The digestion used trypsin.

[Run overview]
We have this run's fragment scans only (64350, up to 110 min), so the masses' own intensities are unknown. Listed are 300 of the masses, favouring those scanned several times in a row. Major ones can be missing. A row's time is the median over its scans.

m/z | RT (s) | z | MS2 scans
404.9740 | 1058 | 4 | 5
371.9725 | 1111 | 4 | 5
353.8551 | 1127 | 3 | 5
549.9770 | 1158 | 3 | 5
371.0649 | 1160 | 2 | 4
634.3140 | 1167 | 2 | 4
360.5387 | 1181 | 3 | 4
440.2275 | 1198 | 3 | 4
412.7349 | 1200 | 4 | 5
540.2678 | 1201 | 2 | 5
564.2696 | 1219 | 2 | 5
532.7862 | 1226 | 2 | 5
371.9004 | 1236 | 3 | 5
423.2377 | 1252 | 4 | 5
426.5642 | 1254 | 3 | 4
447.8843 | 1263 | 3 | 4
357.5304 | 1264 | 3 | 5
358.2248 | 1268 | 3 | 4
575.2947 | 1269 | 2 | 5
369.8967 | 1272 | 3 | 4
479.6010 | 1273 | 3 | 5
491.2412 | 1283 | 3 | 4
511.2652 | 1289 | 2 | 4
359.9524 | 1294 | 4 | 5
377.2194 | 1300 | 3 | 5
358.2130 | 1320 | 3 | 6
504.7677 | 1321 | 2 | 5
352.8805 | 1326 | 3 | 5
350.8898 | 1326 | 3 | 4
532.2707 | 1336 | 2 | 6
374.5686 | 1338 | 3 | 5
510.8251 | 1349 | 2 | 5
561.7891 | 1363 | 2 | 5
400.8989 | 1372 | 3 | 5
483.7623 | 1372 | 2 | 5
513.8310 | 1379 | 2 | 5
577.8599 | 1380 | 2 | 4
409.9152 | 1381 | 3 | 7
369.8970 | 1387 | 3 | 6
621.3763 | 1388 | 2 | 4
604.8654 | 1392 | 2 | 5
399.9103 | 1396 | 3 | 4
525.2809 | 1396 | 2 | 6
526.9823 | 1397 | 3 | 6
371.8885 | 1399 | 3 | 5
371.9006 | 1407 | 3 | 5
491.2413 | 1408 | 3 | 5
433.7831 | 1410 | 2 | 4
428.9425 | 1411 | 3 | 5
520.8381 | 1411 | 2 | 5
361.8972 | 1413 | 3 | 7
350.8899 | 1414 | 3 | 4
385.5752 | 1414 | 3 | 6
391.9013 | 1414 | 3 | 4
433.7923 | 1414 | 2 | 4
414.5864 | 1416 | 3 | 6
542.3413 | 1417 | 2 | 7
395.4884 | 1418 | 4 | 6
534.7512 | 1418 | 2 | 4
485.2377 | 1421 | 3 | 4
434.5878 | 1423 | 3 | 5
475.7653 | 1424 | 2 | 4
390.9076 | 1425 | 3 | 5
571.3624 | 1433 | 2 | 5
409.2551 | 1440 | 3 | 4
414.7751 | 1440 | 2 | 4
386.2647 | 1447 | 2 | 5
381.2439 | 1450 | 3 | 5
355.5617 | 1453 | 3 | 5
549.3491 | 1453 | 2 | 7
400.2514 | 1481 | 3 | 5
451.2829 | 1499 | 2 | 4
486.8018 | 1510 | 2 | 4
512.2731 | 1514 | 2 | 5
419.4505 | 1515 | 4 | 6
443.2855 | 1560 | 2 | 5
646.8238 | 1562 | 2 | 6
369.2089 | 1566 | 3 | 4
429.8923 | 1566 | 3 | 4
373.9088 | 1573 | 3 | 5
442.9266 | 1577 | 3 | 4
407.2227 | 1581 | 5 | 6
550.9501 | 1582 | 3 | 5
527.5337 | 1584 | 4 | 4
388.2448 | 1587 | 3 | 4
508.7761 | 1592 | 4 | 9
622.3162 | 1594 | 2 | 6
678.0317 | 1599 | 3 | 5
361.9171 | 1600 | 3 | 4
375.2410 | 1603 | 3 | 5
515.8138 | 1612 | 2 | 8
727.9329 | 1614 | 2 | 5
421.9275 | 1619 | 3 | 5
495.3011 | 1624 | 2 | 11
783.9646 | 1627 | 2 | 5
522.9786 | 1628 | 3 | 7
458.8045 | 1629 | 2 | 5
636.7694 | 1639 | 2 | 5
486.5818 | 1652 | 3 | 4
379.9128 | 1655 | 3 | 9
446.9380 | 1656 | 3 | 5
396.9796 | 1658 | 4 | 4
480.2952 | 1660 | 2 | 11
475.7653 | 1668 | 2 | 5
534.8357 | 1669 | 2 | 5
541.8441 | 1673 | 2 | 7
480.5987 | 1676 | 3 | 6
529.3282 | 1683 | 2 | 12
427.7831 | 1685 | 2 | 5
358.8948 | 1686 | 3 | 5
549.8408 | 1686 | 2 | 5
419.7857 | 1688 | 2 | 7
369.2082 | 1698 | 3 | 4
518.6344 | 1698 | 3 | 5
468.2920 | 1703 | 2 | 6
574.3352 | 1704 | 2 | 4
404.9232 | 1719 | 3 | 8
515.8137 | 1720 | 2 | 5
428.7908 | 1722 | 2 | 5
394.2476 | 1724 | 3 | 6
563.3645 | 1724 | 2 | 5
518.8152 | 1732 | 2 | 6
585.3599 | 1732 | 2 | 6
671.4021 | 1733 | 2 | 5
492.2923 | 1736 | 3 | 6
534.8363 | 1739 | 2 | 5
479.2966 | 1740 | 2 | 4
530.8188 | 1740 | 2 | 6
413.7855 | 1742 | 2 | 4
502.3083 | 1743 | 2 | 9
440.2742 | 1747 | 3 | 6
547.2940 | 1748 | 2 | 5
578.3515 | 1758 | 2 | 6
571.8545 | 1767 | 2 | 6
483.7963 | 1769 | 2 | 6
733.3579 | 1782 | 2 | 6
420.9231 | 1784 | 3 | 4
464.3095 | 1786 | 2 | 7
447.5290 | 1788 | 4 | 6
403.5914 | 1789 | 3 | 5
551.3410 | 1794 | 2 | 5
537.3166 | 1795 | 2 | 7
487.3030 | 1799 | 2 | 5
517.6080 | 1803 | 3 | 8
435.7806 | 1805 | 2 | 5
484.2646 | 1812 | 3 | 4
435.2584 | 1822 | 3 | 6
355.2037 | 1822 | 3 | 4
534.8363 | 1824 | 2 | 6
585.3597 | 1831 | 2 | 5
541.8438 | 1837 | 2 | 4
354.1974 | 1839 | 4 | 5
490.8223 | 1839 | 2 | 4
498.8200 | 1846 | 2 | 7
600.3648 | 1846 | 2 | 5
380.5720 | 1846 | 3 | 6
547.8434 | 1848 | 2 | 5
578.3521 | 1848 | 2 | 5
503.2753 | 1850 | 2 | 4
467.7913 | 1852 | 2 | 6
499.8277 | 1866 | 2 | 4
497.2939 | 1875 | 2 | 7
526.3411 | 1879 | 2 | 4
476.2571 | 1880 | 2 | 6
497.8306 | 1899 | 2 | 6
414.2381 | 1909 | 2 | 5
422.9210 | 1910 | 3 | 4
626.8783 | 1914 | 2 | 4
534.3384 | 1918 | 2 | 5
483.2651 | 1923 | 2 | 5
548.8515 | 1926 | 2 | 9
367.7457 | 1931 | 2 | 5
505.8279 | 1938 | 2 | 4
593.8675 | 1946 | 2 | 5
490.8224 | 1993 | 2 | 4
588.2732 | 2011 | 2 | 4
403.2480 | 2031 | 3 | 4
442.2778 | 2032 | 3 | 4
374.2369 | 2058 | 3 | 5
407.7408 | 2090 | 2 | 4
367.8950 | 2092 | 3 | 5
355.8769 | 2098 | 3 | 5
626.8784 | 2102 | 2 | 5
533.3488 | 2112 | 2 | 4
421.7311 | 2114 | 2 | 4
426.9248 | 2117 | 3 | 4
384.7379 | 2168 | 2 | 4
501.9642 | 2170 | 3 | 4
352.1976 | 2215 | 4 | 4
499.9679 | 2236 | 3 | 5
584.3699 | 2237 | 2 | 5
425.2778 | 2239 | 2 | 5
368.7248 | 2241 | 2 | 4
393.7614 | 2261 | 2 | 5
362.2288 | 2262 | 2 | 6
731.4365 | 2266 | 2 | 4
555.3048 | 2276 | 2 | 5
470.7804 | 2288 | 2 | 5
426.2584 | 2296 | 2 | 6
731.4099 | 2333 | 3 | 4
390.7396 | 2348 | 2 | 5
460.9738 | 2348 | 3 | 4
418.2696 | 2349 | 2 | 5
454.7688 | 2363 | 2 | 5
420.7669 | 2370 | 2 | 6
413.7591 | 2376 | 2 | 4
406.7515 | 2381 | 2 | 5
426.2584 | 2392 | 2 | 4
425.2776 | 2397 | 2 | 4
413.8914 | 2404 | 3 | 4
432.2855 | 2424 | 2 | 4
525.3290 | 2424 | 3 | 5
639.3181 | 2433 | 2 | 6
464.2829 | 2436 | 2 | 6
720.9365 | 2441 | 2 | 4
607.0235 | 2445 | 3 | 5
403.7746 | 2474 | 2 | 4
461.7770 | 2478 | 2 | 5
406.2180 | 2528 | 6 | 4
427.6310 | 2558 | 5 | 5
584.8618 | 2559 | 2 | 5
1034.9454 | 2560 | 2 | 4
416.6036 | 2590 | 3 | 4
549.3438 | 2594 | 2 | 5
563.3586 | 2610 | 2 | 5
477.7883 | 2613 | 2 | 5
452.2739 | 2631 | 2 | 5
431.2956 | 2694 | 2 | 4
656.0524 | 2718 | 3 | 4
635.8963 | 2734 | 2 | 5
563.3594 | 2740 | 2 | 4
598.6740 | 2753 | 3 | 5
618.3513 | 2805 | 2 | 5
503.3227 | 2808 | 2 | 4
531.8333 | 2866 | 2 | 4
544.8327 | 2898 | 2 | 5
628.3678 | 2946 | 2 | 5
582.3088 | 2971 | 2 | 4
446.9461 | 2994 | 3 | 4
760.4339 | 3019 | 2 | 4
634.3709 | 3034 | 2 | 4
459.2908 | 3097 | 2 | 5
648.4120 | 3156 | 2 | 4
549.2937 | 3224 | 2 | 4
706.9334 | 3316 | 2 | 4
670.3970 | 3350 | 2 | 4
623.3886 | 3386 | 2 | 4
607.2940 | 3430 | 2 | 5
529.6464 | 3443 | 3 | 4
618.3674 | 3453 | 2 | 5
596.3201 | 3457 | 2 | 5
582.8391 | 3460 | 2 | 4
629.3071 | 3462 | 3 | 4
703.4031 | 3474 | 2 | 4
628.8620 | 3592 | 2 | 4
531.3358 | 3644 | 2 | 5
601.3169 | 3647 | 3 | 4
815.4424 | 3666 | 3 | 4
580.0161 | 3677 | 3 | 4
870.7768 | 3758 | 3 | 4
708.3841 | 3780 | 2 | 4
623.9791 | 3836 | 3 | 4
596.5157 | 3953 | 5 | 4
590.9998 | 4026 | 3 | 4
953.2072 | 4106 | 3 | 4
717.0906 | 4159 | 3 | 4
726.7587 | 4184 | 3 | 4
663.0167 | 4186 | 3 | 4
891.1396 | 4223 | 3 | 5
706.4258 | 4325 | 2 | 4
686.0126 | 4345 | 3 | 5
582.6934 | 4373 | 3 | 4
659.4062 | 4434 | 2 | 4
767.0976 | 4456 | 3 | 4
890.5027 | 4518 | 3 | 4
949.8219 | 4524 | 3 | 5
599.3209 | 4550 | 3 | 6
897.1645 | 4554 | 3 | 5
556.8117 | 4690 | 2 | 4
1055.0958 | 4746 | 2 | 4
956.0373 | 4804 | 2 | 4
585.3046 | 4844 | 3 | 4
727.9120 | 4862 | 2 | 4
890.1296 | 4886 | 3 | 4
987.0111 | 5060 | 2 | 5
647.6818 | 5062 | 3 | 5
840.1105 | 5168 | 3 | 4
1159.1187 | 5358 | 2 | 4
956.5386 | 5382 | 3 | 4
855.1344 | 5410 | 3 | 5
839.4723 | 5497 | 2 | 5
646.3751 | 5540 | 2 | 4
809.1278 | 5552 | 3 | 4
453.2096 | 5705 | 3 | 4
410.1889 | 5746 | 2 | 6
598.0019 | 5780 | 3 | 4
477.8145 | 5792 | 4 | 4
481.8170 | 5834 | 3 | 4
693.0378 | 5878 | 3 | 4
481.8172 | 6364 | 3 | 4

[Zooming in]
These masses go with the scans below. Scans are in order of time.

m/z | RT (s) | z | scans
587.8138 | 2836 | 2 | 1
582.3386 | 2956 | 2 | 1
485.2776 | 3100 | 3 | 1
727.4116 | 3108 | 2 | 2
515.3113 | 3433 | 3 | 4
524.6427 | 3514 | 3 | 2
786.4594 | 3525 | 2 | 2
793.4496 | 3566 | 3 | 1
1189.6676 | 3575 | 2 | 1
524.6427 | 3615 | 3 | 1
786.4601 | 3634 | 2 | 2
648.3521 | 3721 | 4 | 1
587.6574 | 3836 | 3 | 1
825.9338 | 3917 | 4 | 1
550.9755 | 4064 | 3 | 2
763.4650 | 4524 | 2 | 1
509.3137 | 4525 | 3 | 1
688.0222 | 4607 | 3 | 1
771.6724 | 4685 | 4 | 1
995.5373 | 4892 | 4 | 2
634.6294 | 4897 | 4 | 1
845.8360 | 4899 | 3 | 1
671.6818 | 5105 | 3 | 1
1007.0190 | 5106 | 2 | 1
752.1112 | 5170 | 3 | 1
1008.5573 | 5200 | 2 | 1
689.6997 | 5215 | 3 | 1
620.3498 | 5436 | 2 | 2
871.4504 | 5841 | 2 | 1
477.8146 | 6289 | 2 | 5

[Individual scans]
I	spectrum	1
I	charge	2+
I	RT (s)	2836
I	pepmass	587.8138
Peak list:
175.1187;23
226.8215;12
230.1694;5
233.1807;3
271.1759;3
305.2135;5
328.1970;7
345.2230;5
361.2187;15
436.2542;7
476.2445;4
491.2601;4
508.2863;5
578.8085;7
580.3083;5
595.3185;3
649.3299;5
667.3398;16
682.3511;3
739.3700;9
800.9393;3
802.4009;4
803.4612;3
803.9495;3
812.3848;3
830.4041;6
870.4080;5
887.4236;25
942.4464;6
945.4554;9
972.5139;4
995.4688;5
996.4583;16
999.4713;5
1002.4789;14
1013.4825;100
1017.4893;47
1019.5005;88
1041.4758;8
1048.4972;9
Potential peptides: {"[+304.2071]-MGSSYGIR": 0.99}
Interpreted peaks:
- b6, 887.4236
- y1, 175.1187
- b4, 667.3398
- y7, 739.3700
- y3-NH3, 328.1970
- parent-H2O(2+), 578.8085
- b1, 436.2542
- b5, 830.4041
- b3, 580.3083
- y3, 345.2230
- b4-H2O, 649.3299
- tag ion, 305.2135
- y4, 508.2863
- y4-NH3, 491.2601
- y5, 595.3185
- y2-NH3, 271.1759
- b5-H2O, 812.3848
- y6, 682.3511

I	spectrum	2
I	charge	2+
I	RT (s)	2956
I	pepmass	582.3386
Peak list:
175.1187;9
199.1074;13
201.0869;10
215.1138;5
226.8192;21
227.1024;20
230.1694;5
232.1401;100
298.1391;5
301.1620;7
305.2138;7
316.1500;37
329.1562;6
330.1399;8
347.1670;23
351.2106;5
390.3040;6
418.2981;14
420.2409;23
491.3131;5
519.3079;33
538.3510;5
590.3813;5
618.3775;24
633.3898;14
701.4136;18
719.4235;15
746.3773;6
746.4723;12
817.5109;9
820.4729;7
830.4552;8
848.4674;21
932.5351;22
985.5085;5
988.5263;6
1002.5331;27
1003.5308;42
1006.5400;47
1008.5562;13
Potential peptides: {"[+304.2071]-ITNLAN[+0.9840]GR": 0.99}
Interpreted peaks:
- y2, 232.1401
- y3, 347.1670
- b6, 932.5351
- b1, 418.2981
- b3, 633.3898
- b4, 746.4723
- y1, 175.1187
- b5, 817.5109
- y3-NH3, 330.1399
- tag ion, 305.2138
- a1, 390.3040
- y7, 746.3773
- y3-H2O, 329.1562
- y2-NH3, 215.1138

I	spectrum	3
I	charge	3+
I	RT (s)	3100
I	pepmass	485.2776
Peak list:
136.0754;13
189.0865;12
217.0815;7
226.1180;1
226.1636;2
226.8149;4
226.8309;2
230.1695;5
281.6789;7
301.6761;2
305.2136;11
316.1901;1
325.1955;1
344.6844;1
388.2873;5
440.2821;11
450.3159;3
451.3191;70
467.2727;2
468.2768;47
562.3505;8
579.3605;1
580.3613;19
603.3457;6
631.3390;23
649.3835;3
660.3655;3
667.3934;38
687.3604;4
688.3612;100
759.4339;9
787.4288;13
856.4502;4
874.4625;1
Potential peptides: {"[+304.2071]-YYGVSEK[+304.2071]": 0.99}
Interpreted peaks:
- b3, 688.3612
- y1, 451.3191
- b1, 468.2768
- y3, 667.3934
- b2, 631.3390
- y2, 580.3613
- b4, 787.4288
- Imm-Y, 136.0754
- SE-CO internal, 189.0865
- a1, 440.2821
- tag ion, 305.2136
- a4, 759.4339
- y2-H2O, 562.3505
- y2-H2O(2+), 281.6789
- SE internal, 217.0815
- a2, 603.3457
- b5-H2O, 856.4502
- y3-H2O, 649.3835
- a3, 660.3655
- y1(2+), 226.1636
- b5, 874.4625
- y3-H2O(2+), 325.1955

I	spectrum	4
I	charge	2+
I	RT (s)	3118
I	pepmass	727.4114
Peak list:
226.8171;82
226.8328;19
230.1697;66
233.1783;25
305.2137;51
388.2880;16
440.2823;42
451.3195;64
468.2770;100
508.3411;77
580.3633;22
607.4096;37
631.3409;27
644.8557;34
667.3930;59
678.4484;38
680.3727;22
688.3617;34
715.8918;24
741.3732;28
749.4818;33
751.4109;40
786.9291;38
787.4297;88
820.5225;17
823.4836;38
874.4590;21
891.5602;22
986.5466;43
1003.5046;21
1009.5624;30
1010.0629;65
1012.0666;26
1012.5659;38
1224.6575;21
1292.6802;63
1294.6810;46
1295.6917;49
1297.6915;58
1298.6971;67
Same neutral mass as scan 3, in a different charge state and at about the same time. The peaks in common include scan 3's b1, b2, b3, b4, b5, y1, y2 and y3.
Potential peptides: {"[+304.2071]-YYGVSEK[+304.2071]": 0.99}
Interpreted peaks:
- b1, 468.2770
- b4, 787.4297
- y1, 451.3195
- y3, 667.3930
- tag ion, 305.2137
- y6, 986.5466
- a1, 440.2823
- y5, 823.4836
- b3, 688.3617
- b2, 631.3409
- y2, 580.3633
- b5, 874.4590
- b6, 1003.5046

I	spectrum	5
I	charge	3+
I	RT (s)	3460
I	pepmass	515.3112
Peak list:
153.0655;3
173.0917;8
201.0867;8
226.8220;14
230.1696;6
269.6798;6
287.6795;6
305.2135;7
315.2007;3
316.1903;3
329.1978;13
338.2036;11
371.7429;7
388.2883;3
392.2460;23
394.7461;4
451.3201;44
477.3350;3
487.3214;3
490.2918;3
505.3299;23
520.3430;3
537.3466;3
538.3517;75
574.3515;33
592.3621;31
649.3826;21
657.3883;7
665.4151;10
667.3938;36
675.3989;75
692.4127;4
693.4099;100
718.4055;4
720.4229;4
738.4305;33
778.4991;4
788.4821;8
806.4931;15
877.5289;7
Potential peptides: {"[+304.2071]-SISTIAESK[+304.2071]": 0.99}
Interpreted peaks:
- b4, 693.4099
- y2, 538.3517
- b4-H2O, 675.3989
- y1, 451.3201
- y3, 667.3938
- y4, 738.4305
- b3-H2O, 574.3515
- b3, 592.3621
- b1, 392.2460
- b2, 505.3299
- y3-H2O, 649.3826
- b5, 806.4931
- a4, 665.4151
- AE internal, 201.0867
- AE-CO internal, 173.0917
- b5-H2O, 788.4821
- tag ion, 305.2135
- b6, 877.5289
- y2(2+), 269.6798
- y4-H2O, 720.4229
- a5, 778.4991
- b2-H2O, 487.3214
- y2-H2O, 520.3430
- a2, 477.3350

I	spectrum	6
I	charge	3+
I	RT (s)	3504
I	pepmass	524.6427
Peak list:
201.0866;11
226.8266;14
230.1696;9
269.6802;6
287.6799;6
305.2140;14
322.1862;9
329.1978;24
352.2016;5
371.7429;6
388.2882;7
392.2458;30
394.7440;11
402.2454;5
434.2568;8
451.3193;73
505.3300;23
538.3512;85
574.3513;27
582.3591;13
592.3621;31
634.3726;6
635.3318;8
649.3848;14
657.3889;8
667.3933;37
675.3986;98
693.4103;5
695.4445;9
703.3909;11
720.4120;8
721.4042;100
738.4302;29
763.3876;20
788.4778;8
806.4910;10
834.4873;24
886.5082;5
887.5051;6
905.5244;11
Relative to scan 5, this peptide measures about 27.99 Da heavier. The peaks in common include that scan's b1, b2, b3, y1, y2, y2(2+), y3 and y4. Moved by the same mass: scan 5's b4 to 721.4042, b5 to 834.4873, b6 to 905.5244.
Potential peptides: {"[+304.2071]-SIST[+27.9949]IAESK[+304.2071]": 0.85}
Interpreted peaks:
- b4, 721.4042
- y2, 538.3512
- y1, 451.3193
- y3, 667.3933
- b3, 592.3621
- b1, 392.2458
- y4, 738.4302
- b3-H2O, 574.3513
- b5, 834.4873
- b2, 505.3300
- y3-H2O, 649.3848
- tag ion, 305.2140
- b6, 905.5244
- b4-H2O, 703.3909
- AE internal, 201.0866
- a5, 806.4910
- y2(2+), 269.6802
- a4, 693.4103

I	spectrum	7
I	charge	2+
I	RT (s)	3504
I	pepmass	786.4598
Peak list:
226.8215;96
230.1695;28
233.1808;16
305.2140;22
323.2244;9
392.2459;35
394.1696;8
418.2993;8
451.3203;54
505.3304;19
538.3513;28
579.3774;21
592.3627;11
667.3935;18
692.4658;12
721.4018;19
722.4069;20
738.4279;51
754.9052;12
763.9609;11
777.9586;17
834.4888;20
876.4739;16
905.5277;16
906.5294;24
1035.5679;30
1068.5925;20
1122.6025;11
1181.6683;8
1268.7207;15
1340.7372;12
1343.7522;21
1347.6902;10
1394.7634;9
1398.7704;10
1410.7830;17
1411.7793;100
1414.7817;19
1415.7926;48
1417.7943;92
Same neutral mass as scan 6, at another charge and at about the same time. Shared peaks include scan 6's b3, b4, b5, b6, y1, y2, y3 and y4.
Potential peptides: {"[+304.2071]-SIST[+27.9949]IAESK[+304.2071]": 0.90}
Interpreted peaks:
- y1, 451.3203
- y4, 738.4279
- b1, 392.2459
- y2, 538.3513
- tag ion, 305.2140
- b5, 834.4888
- b4, 721.4018
- b2, 505.3304
- y3, 667.3935
- b6, 905.5277
- b3, 592.3627

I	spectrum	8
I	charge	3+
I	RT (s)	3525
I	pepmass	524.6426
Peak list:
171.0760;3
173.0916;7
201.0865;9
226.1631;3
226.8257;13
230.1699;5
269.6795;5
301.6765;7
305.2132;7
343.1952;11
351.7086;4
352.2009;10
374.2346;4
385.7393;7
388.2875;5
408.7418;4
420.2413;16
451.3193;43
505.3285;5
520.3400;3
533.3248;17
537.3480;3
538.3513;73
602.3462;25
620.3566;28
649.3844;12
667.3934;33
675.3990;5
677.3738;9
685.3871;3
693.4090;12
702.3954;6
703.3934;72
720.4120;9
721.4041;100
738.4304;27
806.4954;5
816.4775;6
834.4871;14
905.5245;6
The same precursor as scan 6 and at about the same time. A modification may sit on another residue here, which would move the fragments between the two sites. Recurring here: scan 6's b4, b5, b6, y1, y2, y2(2+), y3 and y4.
Potential peptides: {"[+304.2071]-S[+27.9949]ISTIAESK[+304.2071]": 0.85}
Interpreted peaks:
- b4, 721.4041
- y2, 538.3513
- b4-H2O, 703.3934
- y1, 451.3193
- y3, 667.3934
- b3, 620.3566
- y4, 738.4304
- b3-H2O, 602.3462
- b2, 533.3248
- b1, 420.2413
- b5, 834.4871
- a4, 693.4090
- y3-H2O, 649.3844
- AE internal, 201.0865
- AE-CO internal, 173.0916
- tag ion, 305.2132
- b6, 905.5245
- b5-H2O, 816.4775
- y2(2+), 269.6795
- a5, 806.4954
- a2, 505.3285
- y2-H2O, 520.3400
- y1(2+), 226.1631

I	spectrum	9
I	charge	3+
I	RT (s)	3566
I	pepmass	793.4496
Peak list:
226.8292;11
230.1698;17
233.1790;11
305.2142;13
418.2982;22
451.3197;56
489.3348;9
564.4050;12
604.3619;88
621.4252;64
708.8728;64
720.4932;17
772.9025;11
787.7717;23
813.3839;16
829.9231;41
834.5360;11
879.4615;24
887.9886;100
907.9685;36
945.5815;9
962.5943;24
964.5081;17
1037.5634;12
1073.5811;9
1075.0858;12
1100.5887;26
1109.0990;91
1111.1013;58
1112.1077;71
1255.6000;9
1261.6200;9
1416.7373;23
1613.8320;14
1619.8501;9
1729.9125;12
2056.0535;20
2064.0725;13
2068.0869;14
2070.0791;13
Potential peptides: {"[+304.2071]-LADLRGQNEDQNVGIK[+304.2071]": 0.99}
Interpreted peaks:
- y13(2+), 887.9886
- b3, 604.3619
- y3, 621.4252
- b10(2+), 708.8728
- y1, 451.3197
- b12(2+), 829.9231
- b14(2+), 907.9685
- b13(2+), 879.4615
- y6, 962.5943
- parent-NH3(3+), 787.7717
- b10, 1416.7373
- b1, 418.2982
- b15(2+), 964.5081
- y4, 720.4932
- tag ion, 305.2142
- y2, 564.4050
- y5, 834.5360
- b11(2+), 772.9025
- b2, 489.3348

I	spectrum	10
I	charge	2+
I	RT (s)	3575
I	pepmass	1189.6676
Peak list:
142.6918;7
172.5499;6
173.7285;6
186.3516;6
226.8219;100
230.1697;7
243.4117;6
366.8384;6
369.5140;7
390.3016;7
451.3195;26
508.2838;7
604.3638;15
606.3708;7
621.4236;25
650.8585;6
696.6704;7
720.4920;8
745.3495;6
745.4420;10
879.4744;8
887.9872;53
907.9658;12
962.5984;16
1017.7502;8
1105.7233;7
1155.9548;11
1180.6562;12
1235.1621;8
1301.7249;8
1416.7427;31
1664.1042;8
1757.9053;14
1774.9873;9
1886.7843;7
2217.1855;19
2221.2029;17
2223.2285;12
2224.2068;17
Same neutral mass as scan 9, in a different charge state and at about the same time. Recurring here: scan 9's b10, b13(2+), b14(2+), y1, y3, y4, y6 and y13(2+).
Potential peptides: {"[+304.2071]-LADLRGQNEDQNVGIK[+304.2071]": 0.90}
Interpreted peaks:
- y13(2+), 887.9872
- b10, 1416.7427
- y1, 451.3195
- y3, 621.4236
- y6, 962.5984
- b3, 604.3638
- b13, 1757.9053
- parent-H2O(2+), 1180.6562
- b14(2+), 907.9658
- y13, 1774.9873
- y4, 720.4920
- b13(2+), 879.4744
- b9, 1301.7249
- a1, 390.3016

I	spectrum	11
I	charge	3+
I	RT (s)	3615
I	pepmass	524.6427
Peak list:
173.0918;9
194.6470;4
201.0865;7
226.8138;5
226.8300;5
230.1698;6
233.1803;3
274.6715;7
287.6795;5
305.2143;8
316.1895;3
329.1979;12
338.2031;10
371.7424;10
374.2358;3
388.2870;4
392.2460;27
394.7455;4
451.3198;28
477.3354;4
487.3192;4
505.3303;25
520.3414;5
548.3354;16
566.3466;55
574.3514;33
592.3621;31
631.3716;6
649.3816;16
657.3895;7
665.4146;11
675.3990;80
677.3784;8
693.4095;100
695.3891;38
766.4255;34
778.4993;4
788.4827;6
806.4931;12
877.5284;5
The same precursor as scan 6, but 2 min later. A modification may sit on another residue here, which would move the fragments between the two sites. Recurring here: that scan's b1, b2, b3 and y1.
Potential peptides: {"[+304.2071]-SISTIAES[+27.9949]K[+304.2071]": 0.90}
Interpreted peaks:
- b4, 693.4095
- b4-H2O, 675.3990
- y2, 566.3466
- y3, 695.3891
- y4, 766.4255
- b3-H2O, 574.3514
- b3, 592.3621
- y1, 451.3198
- b1, 392.2460
- b2, 505.3303
- y2-H2O, 548.3354
- b5, 806.4931
- a4, 665.4146
- AE-CO internal, 173.0918
- tag ion, 305.2143
- y3-H2O, 677.3784
- AE internal, 201.0865
- y2-H2O(2+), 274.6715
- b5-H2O, 788.4827
- b6, 877.5284
- a2, 477.3354
- a5, 778.4993
- b2-H2O, 487.3192

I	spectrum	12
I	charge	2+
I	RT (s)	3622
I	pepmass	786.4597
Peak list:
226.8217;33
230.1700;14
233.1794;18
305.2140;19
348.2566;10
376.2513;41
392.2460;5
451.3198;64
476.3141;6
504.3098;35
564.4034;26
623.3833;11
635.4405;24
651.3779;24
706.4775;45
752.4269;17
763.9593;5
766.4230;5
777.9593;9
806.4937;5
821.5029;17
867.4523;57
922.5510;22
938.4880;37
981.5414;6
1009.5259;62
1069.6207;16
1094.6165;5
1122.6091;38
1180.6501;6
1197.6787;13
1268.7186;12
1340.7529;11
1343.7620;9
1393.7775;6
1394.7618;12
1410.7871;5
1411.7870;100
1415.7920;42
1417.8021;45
Potential peptides: not identified

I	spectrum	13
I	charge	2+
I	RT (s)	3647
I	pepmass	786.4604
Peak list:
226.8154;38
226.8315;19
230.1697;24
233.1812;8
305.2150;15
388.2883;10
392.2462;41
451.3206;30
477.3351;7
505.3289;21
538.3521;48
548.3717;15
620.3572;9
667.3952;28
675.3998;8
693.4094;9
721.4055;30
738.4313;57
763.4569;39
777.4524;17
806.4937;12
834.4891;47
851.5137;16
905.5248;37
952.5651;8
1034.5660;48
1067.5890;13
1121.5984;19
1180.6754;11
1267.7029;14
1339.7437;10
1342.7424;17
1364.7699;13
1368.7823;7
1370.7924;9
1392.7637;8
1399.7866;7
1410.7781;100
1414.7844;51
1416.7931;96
Same neutral mass as scan 6, at another charge, but 2 min later. A modification may sit on another residue here, which would move the fragments between the two sites. The peaks in common include that scan's b2, b4, b5, b6, y1, y2, y3 and y4.
Potential peptides: {"[+304.2071]-SIS[+27.9949]TIAESK[+304.2071]": 0.90}
Interpreted peaks:
- y4, 738.4313
- y2, 538.3521
- b7, 1034.5660
- b5, 834.4891
- b1, 392.2462
- b6, 905.5248
- y1, 451.3206
- b4, 721.4055
- y3, 667.3952
- b2, 505.3289
- b8, 1121.5984
- parent-H2O(2+), 777.4524
- y5, 851.5137
- tag ion, 305.2150
- y7, 1067.5890
- a5, 806.4937
- y8, 1180.6754
- a4, 693.4094
- b3, 620.3572
- y6, 952.5651
- a2, 477.3351

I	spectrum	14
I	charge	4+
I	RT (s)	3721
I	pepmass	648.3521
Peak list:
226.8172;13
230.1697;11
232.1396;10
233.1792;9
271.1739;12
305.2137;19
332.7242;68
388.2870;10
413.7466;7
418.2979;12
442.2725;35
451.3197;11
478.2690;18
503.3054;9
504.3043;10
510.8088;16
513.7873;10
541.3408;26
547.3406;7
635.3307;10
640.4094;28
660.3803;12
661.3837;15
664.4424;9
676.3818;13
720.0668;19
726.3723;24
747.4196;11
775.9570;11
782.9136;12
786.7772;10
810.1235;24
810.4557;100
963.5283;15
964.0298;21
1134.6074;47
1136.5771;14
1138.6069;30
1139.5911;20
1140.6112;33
Potential peptides: {"[+304.2071]-HVVWEALSNDDVREGQK[+304.2071]": 0.99}
Interpreted peaks:
- b1, 442.2725
- b3, 640.4094
- b2, 541.3408
- y10(2+), 726.3723
- tag ion, 305.2137
- b5(2+), 478.2690
- y6(2+), 510.8088
- y11(2+), 782.9136
- b2(2+), 271.1739
- y1, 451.3197
- b6(2+), 513.7873
- b4(2+), 413.7466

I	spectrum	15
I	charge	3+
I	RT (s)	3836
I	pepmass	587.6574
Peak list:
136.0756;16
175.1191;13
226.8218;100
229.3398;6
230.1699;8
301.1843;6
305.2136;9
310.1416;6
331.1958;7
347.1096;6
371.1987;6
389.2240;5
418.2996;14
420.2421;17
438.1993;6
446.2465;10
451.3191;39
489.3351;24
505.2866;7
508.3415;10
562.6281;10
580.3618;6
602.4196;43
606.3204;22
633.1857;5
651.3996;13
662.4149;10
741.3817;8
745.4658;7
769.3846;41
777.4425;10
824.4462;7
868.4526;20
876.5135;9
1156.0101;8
Potential peptides: unidentified

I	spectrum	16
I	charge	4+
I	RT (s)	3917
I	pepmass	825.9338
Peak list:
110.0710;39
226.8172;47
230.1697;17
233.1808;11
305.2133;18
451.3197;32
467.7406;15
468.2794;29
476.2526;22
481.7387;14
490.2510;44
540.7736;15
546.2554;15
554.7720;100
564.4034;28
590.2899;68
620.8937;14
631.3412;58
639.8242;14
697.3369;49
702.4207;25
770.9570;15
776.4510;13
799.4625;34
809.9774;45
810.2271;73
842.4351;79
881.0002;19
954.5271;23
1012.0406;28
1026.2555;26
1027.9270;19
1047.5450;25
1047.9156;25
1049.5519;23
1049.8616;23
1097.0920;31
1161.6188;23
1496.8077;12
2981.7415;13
Potential peptides: {"[+304.2071]-YYPNHEAVDFYGHYK[+304.2071]EDIK[+304.2071]": 0.99}
Interpreted peaks:
- b6(2+), 554.7720
- b4, 842.4351
- b7(2+), 590.2899
- b2, 631.3412
- b9(2+), 697.3369
- b5(2+), 490.2510
- Imm-H, 110.0710
- y8(2+), 799.4625
- y1, 451.3197
- y13(2+), 1097.0920
- b1, 468.2794
- y11(2+), 1012.0406
- y2, 564.4034
- y6(2+), 702.4207
- y14(2+), 1161.6188
- y10(2+), 954.5271
- y9(2+), 881.0002
- tag ion, 305.2133
- y7(2+), 770.9570
- b6-NH3(2+), 546.2554
- b8(2+), 639.8242
- y5(2+), 620.8937
- b5-NH3(2+), 481.7387

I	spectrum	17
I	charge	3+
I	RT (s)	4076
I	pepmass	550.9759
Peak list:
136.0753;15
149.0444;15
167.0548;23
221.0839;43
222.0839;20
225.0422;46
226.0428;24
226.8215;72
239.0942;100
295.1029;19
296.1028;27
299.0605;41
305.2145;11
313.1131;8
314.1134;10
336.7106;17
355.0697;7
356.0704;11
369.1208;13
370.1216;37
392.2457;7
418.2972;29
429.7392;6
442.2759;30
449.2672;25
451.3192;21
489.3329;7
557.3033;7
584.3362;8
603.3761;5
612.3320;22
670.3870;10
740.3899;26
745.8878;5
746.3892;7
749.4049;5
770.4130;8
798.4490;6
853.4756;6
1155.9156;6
Potential peptides: {"[+304.2071]-SGYQLQLDGPLR": 0.99}
Interpreted peaks:
- y4, 442.2759
- b4, 740.3899
- b2, 449.2672
- b3, 612.3320
- Imm-Y, 136.0753
- tag ion, 305.2145
- y6, 670.3870
- a3, 584.3362
- b1, 392.2457
- y5, 557.3033
- y7, 798.4490
- b5, 853.4756

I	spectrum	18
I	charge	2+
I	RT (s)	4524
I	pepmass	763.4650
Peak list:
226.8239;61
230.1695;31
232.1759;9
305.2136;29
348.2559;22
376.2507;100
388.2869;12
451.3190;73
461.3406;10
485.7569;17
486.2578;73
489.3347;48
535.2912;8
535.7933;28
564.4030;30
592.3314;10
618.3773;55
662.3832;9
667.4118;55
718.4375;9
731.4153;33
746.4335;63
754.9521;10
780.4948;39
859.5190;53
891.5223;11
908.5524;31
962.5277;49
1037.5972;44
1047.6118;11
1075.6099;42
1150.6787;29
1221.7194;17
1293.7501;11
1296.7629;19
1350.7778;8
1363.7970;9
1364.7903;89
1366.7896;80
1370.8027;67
Potential peptides: {"[+304.2071]-AIEQLCLK[+304.2071]": 0.99}
Interpreted peaks:
- b1, 376.2507
- y1, 451.3190
- b4, 746.4335
- b3, 618.3773
- y3, 667.4118
- b5, 859.5190
- b6, 962.5277
- b2, 489.3347
- y6, 1037.5972
- b7, 1075.6099
- y4, 780.4948
- y5, 908.5524
- y2, 564.4030
- tag ion, 305.2136
- y7, 1150.6787
- a1, 348.2559
- y5-NH3, 891.5223
- a7, 1047.6118
- a2, 461.3406
- parent-NH3(2+), 754.9521
- a4, 718.4375

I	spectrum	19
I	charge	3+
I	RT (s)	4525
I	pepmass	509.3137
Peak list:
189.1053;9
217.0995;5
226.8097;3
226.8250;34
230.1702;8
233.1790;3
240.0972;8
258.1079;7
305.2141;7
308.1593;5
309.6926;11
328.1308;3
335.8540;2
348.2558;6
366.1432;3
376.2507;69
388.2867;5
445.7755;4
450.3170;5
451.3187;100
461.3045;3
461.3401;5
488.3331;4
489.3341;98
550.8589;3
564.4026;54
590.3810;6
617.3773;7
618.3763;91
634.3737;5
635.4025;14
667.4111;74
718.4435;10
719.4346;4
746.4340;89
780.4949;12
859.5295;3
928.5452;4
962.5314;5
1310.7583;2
Same neutral mass as scan 18, in a different charge state and at about the same time. Shared peaks include that scan's b2, b3, b4, b6, y1, y2, y3 and y4.
Potential peptides: {"[+304.2071]-AIEQLCLK[+304.2071]": 0.99}
Interpreted peaks:
- y1, 451.3187
- b2, 489.3341
- b3, 618.3763
- b4, 746.4340
- y3, 667.4111
- b1, 376.2507
- y2, 564.4026
- y4, 780.4949
- a4, 718.4435
- LC-CO internal, 189.1053
- EQ-H2O internal, 240.0972
- EQ internal, 258.1079
- tag ion, 305.2141
- a1, 348.2558
- a3, 590.3810
- a2, 461.3401
- b6, 962.5314
- LC internal, 217.0995

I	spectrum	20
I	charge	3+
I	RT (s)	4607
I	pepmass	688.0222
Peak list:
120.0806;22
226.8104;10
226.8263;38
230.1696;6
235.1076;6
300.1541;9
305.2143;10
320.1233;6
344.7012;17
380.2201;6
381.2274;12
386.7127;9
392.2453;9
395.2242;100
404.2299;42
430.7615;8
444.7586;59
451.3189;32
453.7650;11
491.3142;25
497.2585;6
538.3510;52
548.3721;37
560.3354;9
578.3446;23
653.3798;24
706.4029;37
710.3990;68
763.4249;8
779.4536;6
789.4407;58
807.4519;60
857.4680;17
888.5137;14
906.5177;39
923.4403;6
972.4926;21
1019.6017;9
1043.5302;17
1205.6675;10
Potential peptides: {"[+304.2071]-M[+15.9949]NNGWDEFSIPK[+304.2071]": 0.90}
Interpreted peaks:
- y2, 548.3721
- y1, 451.3189
- Imm-F, 120.0806
- tag ion, 305.2143
- b5, 923.4403

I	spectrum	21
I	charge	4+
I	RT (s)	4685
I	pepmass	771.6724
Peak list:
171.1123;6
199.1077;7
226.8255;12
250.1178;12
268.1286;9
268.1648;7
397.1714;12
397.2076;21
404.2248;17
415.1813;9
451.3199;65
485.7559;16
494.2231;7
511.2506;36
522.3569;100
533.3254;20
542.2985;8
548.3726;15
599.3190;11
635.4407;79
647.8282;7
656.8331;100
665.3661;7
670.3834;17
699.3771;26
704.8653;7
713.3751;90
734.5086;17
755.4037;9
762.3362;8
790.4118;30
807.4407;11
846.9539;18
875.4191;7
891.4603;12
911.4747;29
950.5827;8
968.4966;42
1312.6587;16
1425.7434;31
Potential peptides: {"[+304.2071]-LDHHYLNDIPGLENPTSEVLAK[+304.2071]": 0.99}
Interpreted peaks:
- y2, 522.3569
- b8(2+), 656.8331
- b9(2+), 713.3751
- y3, 635.4407
- y1, 451.3199
- b14(2+), 968.4966
- PGLEN internal, 511.2506
- b9, 1425.7434
- b11(2+), 790.4118
- b13(2+), 911.4747
- PGLE internal, 397.2076
- b2, 533.3254
- b12(2+), 846.9539
- b3, 670.3834
- y4, 734.5086
- b4(2+), 404.2248
- b8, 1312.6587
- b5(2+), 485.7559
- b4, 807.4407
- b7(2+), 599.3190
- PTSE internal, 415.1813
- b6(2+), 542.2985
- y6, 950.5827
- IPG internal, 268.1648
- b8-H2O(2+), 647.8282
- b9-NH3(2+), 704.8653
- PT internal, 199.1077
- GL internal, 171.1123

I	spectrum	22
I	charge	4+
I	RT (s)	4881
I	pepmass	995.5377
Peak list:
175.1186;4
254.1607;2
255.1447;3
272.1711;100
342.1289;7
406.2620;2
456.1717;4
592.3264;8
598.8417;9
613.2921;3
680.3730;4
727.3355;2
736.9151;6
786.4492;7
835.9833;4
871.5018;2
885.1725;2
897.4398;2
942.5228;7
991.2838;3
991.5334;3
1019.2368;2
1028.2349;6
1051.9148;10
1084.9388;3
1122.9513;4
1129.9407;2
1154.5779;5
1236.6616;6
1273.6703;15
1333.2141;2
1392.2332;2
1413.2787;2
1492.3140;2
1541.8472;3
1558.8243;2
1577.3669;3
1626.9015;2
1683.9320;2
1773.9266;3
Potential peptides: {"[+304.2071]-TADGK[+304.2071]DYLVVATTRPETLLGDTGVAVNPEDPR": 0.99}
Interpreted peaks:
- y2, 272.1711
- b25(3+), 1051.9148
- b6(2+), 598.8417
- b3, 592.3264
- PED internal, 342.1289
- b21(3+), 942.5228
- b9(2+), 786.4492
- b24(3+), 1028.2349
- b30(3+), 1236.6616
- b8(2+), 736.9151
- y11, 1154.5779
- b10(2+), 835.9833
- b27(3+), 1122.9513
- y1, 175.1186
- NPED internal, 456.1717
- b7(2+), 680.3730
- b24(2+), 1541.8472
- parent-NH3(4+), 991.2838
- b26(3+), 1084.9388
- parent-NH3(4+) M+1, 991.5334
- b25(2+), 1577.3669
- y5, 613.2921
- y2-NH3, 255.1447
- b21(2+), 1413.2787
- y29(3+), 1129.9407
- y8, 897.4398
- y26(2+), 1392.2332
- y6, 727.3355
- b23(2+), 1492.3140
- b11(2+), 871.5018
- b26(2+), 1626.9015
- b27(2+), 1683.9320
- y2-H2O, 254.1607
- b19(3+), 885.1725
- b1, 406.2620

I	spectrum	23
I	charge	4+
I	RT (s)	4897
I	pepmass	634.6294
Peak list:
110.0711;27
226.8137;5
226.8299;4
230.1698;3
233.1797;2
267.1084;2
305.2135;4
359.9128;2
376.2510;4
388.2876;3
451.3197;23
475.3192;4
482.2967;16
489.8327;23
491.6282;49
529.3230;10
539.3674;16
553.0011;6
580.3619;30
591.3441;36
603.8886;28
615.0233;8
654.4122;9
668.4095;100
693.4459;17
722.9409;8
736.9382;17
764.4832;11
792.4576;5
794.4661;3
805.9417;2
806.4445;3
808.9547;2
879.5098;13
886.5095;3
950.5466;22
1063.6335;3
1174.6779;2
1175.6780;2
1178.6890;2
Potential peptides: {"[+304.2071]-AVAK[+304.2071]VEEHIADALEK[+304.2071]": 0.99}
Interpreted peaks:
- b7(2+), 668.4095
- b8(3+), 491.6282
- b11(3+), 591.3441
- y2, 580.3619
- b6(2+), 603.8886
- Imm-H, 110.0711
- y1, 451.3197
- b4(2+), 489.8327
- y6, 950.5466
- b8(2+), 736.9382
- y3, 693.4459
- b5(2+), 539.3674
- y5, 879.5098
- y4, 764.4832
- b9(3+), 529.3230
- b12(3+), 615.0233
- b10(3+), 553.0011
- b2, 475.3192
- tag ion, 305.2135
- b1, 376.2510
- b11(2+), 886.5095
- y7, 1063.6335
- EH internal, 267.1084

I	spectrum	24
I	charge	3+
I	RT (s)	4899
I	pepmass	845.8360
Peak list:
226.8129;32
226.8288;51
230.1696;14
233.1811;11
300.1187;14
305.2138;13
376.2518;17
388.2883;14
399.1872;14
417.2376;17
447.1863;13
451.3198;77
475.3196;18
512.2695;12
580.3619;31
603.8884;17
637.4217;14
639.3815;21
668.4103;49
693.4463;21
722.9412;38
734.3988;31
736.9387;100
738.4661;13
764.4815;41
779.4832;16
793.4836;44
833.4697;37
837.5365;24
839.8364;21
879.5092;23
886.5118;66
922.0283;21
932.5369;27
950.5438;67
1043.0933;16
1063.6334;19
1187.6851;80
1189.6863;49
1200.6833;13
The same neutral mass as scan 23, at another charge and at about the same time. The peaks in common include that scan's b11(2+), y1, y2, y3, y4, y5, y6 and y7.
Potential peptides: {"[+304.2071]-AVAK[+304.2071]VEEHIADALEK[+304.2071]": 0.99}
Interpreted peaks:
- b8(2+), 736.9387
- y1, 451.3198
- y6, 950.5438
- b11(2+), 886.5118
- b7(2+), 668.4103
- b9(2+), 793.4836
- y4, 764.4815
- y2, 580.3619
- y6-H2O, 932.5369
- y5, 879.5092
- y3, 693.4463
- parent-H2O(3+), 839.8364
- b12(2+), 922.0283
- y7, 1063.6334
- b2, 475.3196
- b6(2+), 603.8884
- b1, 376.2518
- b14(2+), 1043.0933
- tag ion, 305.2138
- y8, 1200.6833

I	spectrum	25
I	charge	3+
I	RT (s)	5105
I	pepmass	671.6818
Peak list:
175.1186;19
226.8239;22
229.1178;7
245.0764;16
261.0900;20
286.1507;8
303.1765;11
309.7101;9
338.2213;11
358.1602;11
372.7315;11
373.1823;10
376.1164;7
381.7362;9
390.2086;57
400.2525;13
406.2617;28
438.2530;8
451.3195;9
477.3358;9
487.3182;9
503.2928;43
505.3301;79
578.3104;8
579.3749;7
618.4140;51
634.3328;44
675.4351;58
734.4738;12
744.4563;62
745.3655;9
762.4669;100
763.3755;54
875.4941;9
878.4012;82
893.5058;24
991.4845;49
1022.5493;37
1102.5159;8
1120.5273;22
Potential peptides: {"[+304.2071]-TVLGSMELDEMLSQR": 0.99}
Interpreted peaks:
- b5, 762.4669
- y7, 878.4012
- b2, 505.3301
- b5-H2O, 744.4563
- b4, 675.4351
- y3, 390.2086
- y6, 763.3755
- b3, 618.4140
- y8, 991.4845
- y5, 634.3328
- y4, 503.2928
- b7, 1022.5493
- b1, 406.2617
- b6, 893.5058
- y9, 1120.5273
- ME internal, 261.0900
- y1, 175.1186
- DE internal, 245.0764
- a5, 734.4738
- ELD internal, 358.1602
- y2, 303.1765
- y3-NH3, 373.1823
- b6-H2O, 875.4941
- a2, 477.3358
- y6-H2O, 745.3655
- b2-H2O, 487.3182
- y9-H2O, 1102.5159
- y2-NH3, 286.1507
- DEM internal, 376.1164
- LD internal, 229.1178

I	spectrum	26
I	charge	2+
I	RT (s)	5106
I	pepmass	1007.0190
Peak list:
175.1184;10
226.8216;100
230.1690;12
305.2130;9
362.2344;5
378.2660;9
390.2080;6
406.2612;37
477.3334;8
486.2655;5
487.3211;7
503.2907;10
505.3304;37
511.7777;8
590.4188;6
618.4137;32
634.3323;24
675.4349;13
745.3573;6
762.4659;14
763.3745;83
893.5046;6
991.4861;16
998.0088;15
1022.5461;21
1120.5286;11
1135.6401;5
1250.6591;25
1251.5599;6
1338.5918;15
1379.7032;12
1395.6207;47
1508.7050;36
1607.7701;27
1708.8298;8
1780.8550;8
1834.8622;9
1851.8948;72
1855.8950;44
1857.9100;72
The same neutral mass as scan 25, in a different charge state and at about the same time. The peaks in common include scan 25's b7, y1, y3, y4, y5, y6, y8 and y9.
Potential peptides: {"[+304.2071]-TVLGSMELDEMLSQR": 0.99}
Interpreted peaks:
- y6, 763.3745
- y12, 1395.6207
- b1, 406.2612
- b2, 505.3304
- y13, 1508.7050
- b3, 618.4137
- y14, 1607.7701
- b9, 1250.6591
- y5, 634.3323
- b7, 1022.5461
- y8, 991.4861
- y11, 1338.5918
- parent-H2O(2+), 998.0088
- b5, 762.4659
- b4, 675.4349
- b10, 1379.7032
- y9, 1120.5286
- y1, 175.1184
- y4, 503.2907
- a1, 378.2660
- tag ion, 305.2130
- a2, 477.3334
- b2-H2O, 487.3211
- y6-H2O, 745.3573
- b6, 893.5046
- y3, 390.2080
- y10, 1251.5599
- a3, 590.4188
- y4-NH3, 486.2655
- b8, 1135.6401

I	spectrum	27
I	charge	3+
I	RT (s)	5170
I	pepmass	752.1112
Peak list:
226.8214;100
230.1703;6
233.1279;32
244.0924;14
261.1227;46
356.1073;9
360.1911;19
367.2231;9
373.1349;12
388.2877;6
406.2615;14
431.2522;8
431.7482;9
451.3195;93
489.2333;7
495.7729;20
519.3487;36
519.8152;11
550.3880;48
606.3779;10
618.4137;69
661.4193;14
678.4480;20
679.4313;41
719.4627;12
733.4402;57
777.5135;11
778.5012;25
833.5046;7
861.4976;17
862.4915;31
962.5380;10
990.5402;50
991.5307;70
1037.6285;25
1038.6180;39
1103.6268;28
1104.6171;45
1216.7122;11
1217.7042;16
Potential peptides: {"[+304.2071]-TIVDQELLPYVQ[+0.9840]VK[+304.2071]": 0.95}
Interpreted peaks:
- y1, 451.3195
- b3, 618.4137
- b4, 733.4402
- b6, 990.5402
- y2, 550.3880
- PY internal, 261.1227
- y3, 679.4313
- y6, 1038.6180
- b2, 519.3487
- PY-CO internal, 233.1279
- b7, 1103.6268
- y4, 778.5012
- PYV internal, 360.1911
- b5, 861.4976
- y3-H2O, 661.4193
- DQ internal, 244.0924
- b1, 406.2615
- DQE internal, 373.1349
- y6(2+), 519.8152
- b8, 1216.7122
- a5, 833.5046
- PYVQ[+0.9840] internal, 489.2333

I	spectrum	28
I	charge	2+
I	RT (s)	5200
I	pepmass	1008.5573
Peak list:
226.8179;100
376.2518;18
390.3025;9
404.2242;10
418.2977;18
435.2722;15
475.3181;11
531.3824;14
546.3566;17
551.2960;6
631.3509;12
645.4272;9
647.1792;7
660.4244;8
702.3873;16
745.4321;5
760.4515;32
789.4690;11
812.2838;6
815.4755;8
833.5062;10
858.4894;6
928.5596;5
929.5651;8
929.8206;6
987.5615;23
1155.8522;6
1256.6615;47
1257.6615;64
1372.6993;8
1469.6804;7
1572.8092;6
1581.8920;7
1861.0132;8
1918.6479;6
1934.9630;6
Potential peptides: {"[+304.2071]-AVAVDPGDAGPVIDFLR": 0.90}
Interpreted peaks:
- y12 M+1, 1257.6615
- y12, 1256.6615
- b5, 760.4515
- y9, 987.5615
- b1, 376.2518
- b3, 546.3566
- y3, 435.2722
- b2, 475.3181
- b4, 645.4272

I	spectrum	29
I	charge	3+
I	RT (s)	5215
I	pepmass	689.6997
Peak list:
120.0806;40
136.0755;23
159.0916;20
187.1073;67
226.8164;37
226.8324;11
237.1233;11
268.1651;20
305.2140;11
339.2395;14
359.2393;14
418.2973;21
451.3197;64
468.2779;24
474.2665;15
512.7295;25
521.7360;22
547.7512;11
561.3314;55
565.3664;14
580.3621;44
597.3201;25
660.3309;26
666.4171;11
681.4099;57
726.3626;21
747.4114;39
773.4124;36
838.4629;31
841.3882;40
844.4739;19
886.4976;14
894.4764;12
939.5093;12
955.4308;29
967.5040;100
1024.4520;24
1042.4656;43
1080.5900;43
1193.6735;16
Potential peptides: {"[+304.2071]-AGQWFGETLIADDALR": 0.99}
Interpreted peaks:
- b3, 561.3314
- Imm-F, 120.0806
- b4, 747.4114
- y7, 773.4124
- y6, 660.3309
- Imm-W, 159.0916
- y4, 474.2665
- y3, 359.2393
- y8, 886.4976
- b5, 894.4764
- tag ion, 305.2140
Likely also present: [+304.2071]-YEEDNSPLGVIGSFTYTEK[+304.2071] (4+), giving y1 451.3197, y2 580.3621, b2 597.3201, y3 681.4099, b3 726.3626, b4 841.3882, y4 844.4739, b5 955.4308, b6 1042.4656

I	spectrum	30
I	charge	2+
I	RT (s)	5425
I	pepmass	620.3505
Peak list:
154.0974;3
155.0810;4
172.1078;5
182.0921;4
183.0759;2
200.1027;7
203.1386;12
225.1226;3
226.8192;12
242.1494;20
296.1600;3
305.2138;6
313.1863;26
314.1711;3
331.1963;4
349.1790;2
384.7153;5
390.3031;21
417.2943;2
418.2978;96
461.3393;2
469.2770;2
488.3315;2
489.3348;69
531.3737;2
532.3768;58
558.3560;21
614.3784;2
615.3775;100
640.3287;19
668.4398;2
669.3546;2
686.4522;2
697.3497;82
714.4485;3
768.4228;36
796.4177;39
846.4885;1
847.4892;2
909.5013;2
Potential peptides: {"[+304.2071]-IAC[+47.9847]GVIQAL": 0.90}
Interpreted peaks:
- b1, 418.2978
- b4, 697.3497
- b2, 489.3348
- b5, 796.4177
- a5, 768.4228
- y3-H2O, 313.1863
- a1, 390.3031
- IQ internal, 242.1494
- b3, 640.3287
- y2, 203.1386
- QA internal, 200.1027
- tag ion, 305.2138
- QA-CO internal, 172.1078
- y3, 331.1963
- y3-NH3, 314.1711
- a4, 669.3546
- a2, 461.3393
- b6, 909.5013

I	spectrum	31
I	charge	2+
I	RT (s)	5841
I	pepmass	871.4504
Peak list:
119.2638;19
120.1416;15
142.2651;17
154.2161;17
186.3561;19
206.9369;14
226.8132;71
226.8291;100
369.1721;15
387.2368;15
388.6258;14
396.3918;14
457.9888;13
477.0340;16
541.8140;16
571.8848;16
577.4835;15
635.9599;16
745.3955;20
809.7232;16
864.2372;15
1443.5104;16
Potential peptides: unidentified

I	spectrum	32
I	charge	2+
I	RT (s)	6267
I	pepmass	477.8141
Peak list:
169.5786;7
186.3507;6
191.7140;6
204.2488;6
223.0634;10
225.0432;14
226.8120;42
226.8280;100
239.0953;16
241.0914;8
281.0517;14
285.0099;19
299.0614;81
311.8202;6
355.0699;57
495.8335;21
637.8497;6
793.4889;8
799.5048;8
Potential peptides: no reliable match

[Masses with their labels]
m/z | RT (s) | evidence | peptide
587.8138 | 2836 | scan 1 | [+304.2071]-MGSSYGIR
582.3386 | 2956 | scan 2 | [+304.2071]-ITNLAN[+0.9840]GR
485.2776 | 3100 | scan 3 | [+304.2071]-YYGVSEK[+304.2071]
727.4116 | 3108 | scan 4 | [+304.2071]-YYGVSEK[+304.2071]
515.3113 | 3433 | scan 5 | [+304.2071]-SISTIAESK[+304.2071]
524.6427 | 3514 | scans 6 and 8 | [+304.2071]-SIST[+27.9949]IAESK[+304.2071]
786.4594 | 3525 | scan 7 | [+304.2071]-SIST[+27.9949]IAESK[+304.2071]
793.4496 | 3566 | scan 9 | [+304.2071]-LADLRGQNEDQNVGIK[+304.2071]
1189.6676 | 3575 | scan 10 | [+304.2071]-LADLRGQNEDQNVGIK[+304.2071]
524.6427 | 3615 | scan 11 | [+304.2071]-SISTIAES[+27.9949]K[+304.2071]
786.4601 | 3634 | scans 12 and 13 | [+304.2071]-SIS[+27.9949]TIAESK[+304.2071]
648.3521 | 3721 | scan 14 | [+304.2071]-HVVWEALSNDDVREGQK[+304.2071]
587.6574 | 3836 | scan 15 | not assigned
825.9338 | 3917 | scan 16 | [+304.2071]-YYPNHEAVDFYGHYK[+304.2071]EDIK[+304.2071]
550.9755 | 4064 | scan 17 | [+304.2071]-SGYQLQLDGPLR
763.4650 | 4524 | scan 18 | [+304.2071]-AIEQLCLK[+304.2071]
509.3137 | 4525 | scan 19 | [+304.2071]-AIEQLCLK[+304.2071]
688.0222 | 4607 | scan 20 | [+304.2071]-M[+15.9949]NNGWDEFSIPK[+304.2071]
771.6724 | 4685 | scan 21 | [+304.2071]-LDHHYLNDIPGLENPTSEVLAK[+304.2071]
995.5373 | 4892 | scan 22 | [+304.2071]-TADGK[+304.2071]DYLVVATTRPETLLGDTGVAVNPEDPR
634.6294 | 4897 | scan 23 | [+304.2071]-AVAK[+304.2071]VEEHIADALEK[+304.2071]
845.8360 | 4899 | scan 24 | [+304.2071]-AVAK[+304.2071]VEEHIADALEK[+304.2071]
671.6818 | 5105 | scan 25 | [+304.2071]-TVLGSMELDEMLSQR
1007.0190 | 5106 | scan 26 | [+304.2071]-TVLGSMELDEMLSQR
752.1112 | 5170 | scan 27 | [+304.2071]-TIVDQELLPYVQ[+0.9840]VK[+304.2071]
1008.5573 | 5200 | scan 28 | [+304.2071]-AVAVDPGDAGPVIDFLR
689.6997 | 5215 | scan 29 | [+304.2071]-AGQWFGETLIADDALR
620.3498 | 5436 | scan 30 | [+304.2071]-IAC[+47.9847]GVIQAL
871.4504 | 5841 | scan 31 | not assigned
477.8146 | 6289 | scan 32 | not assigned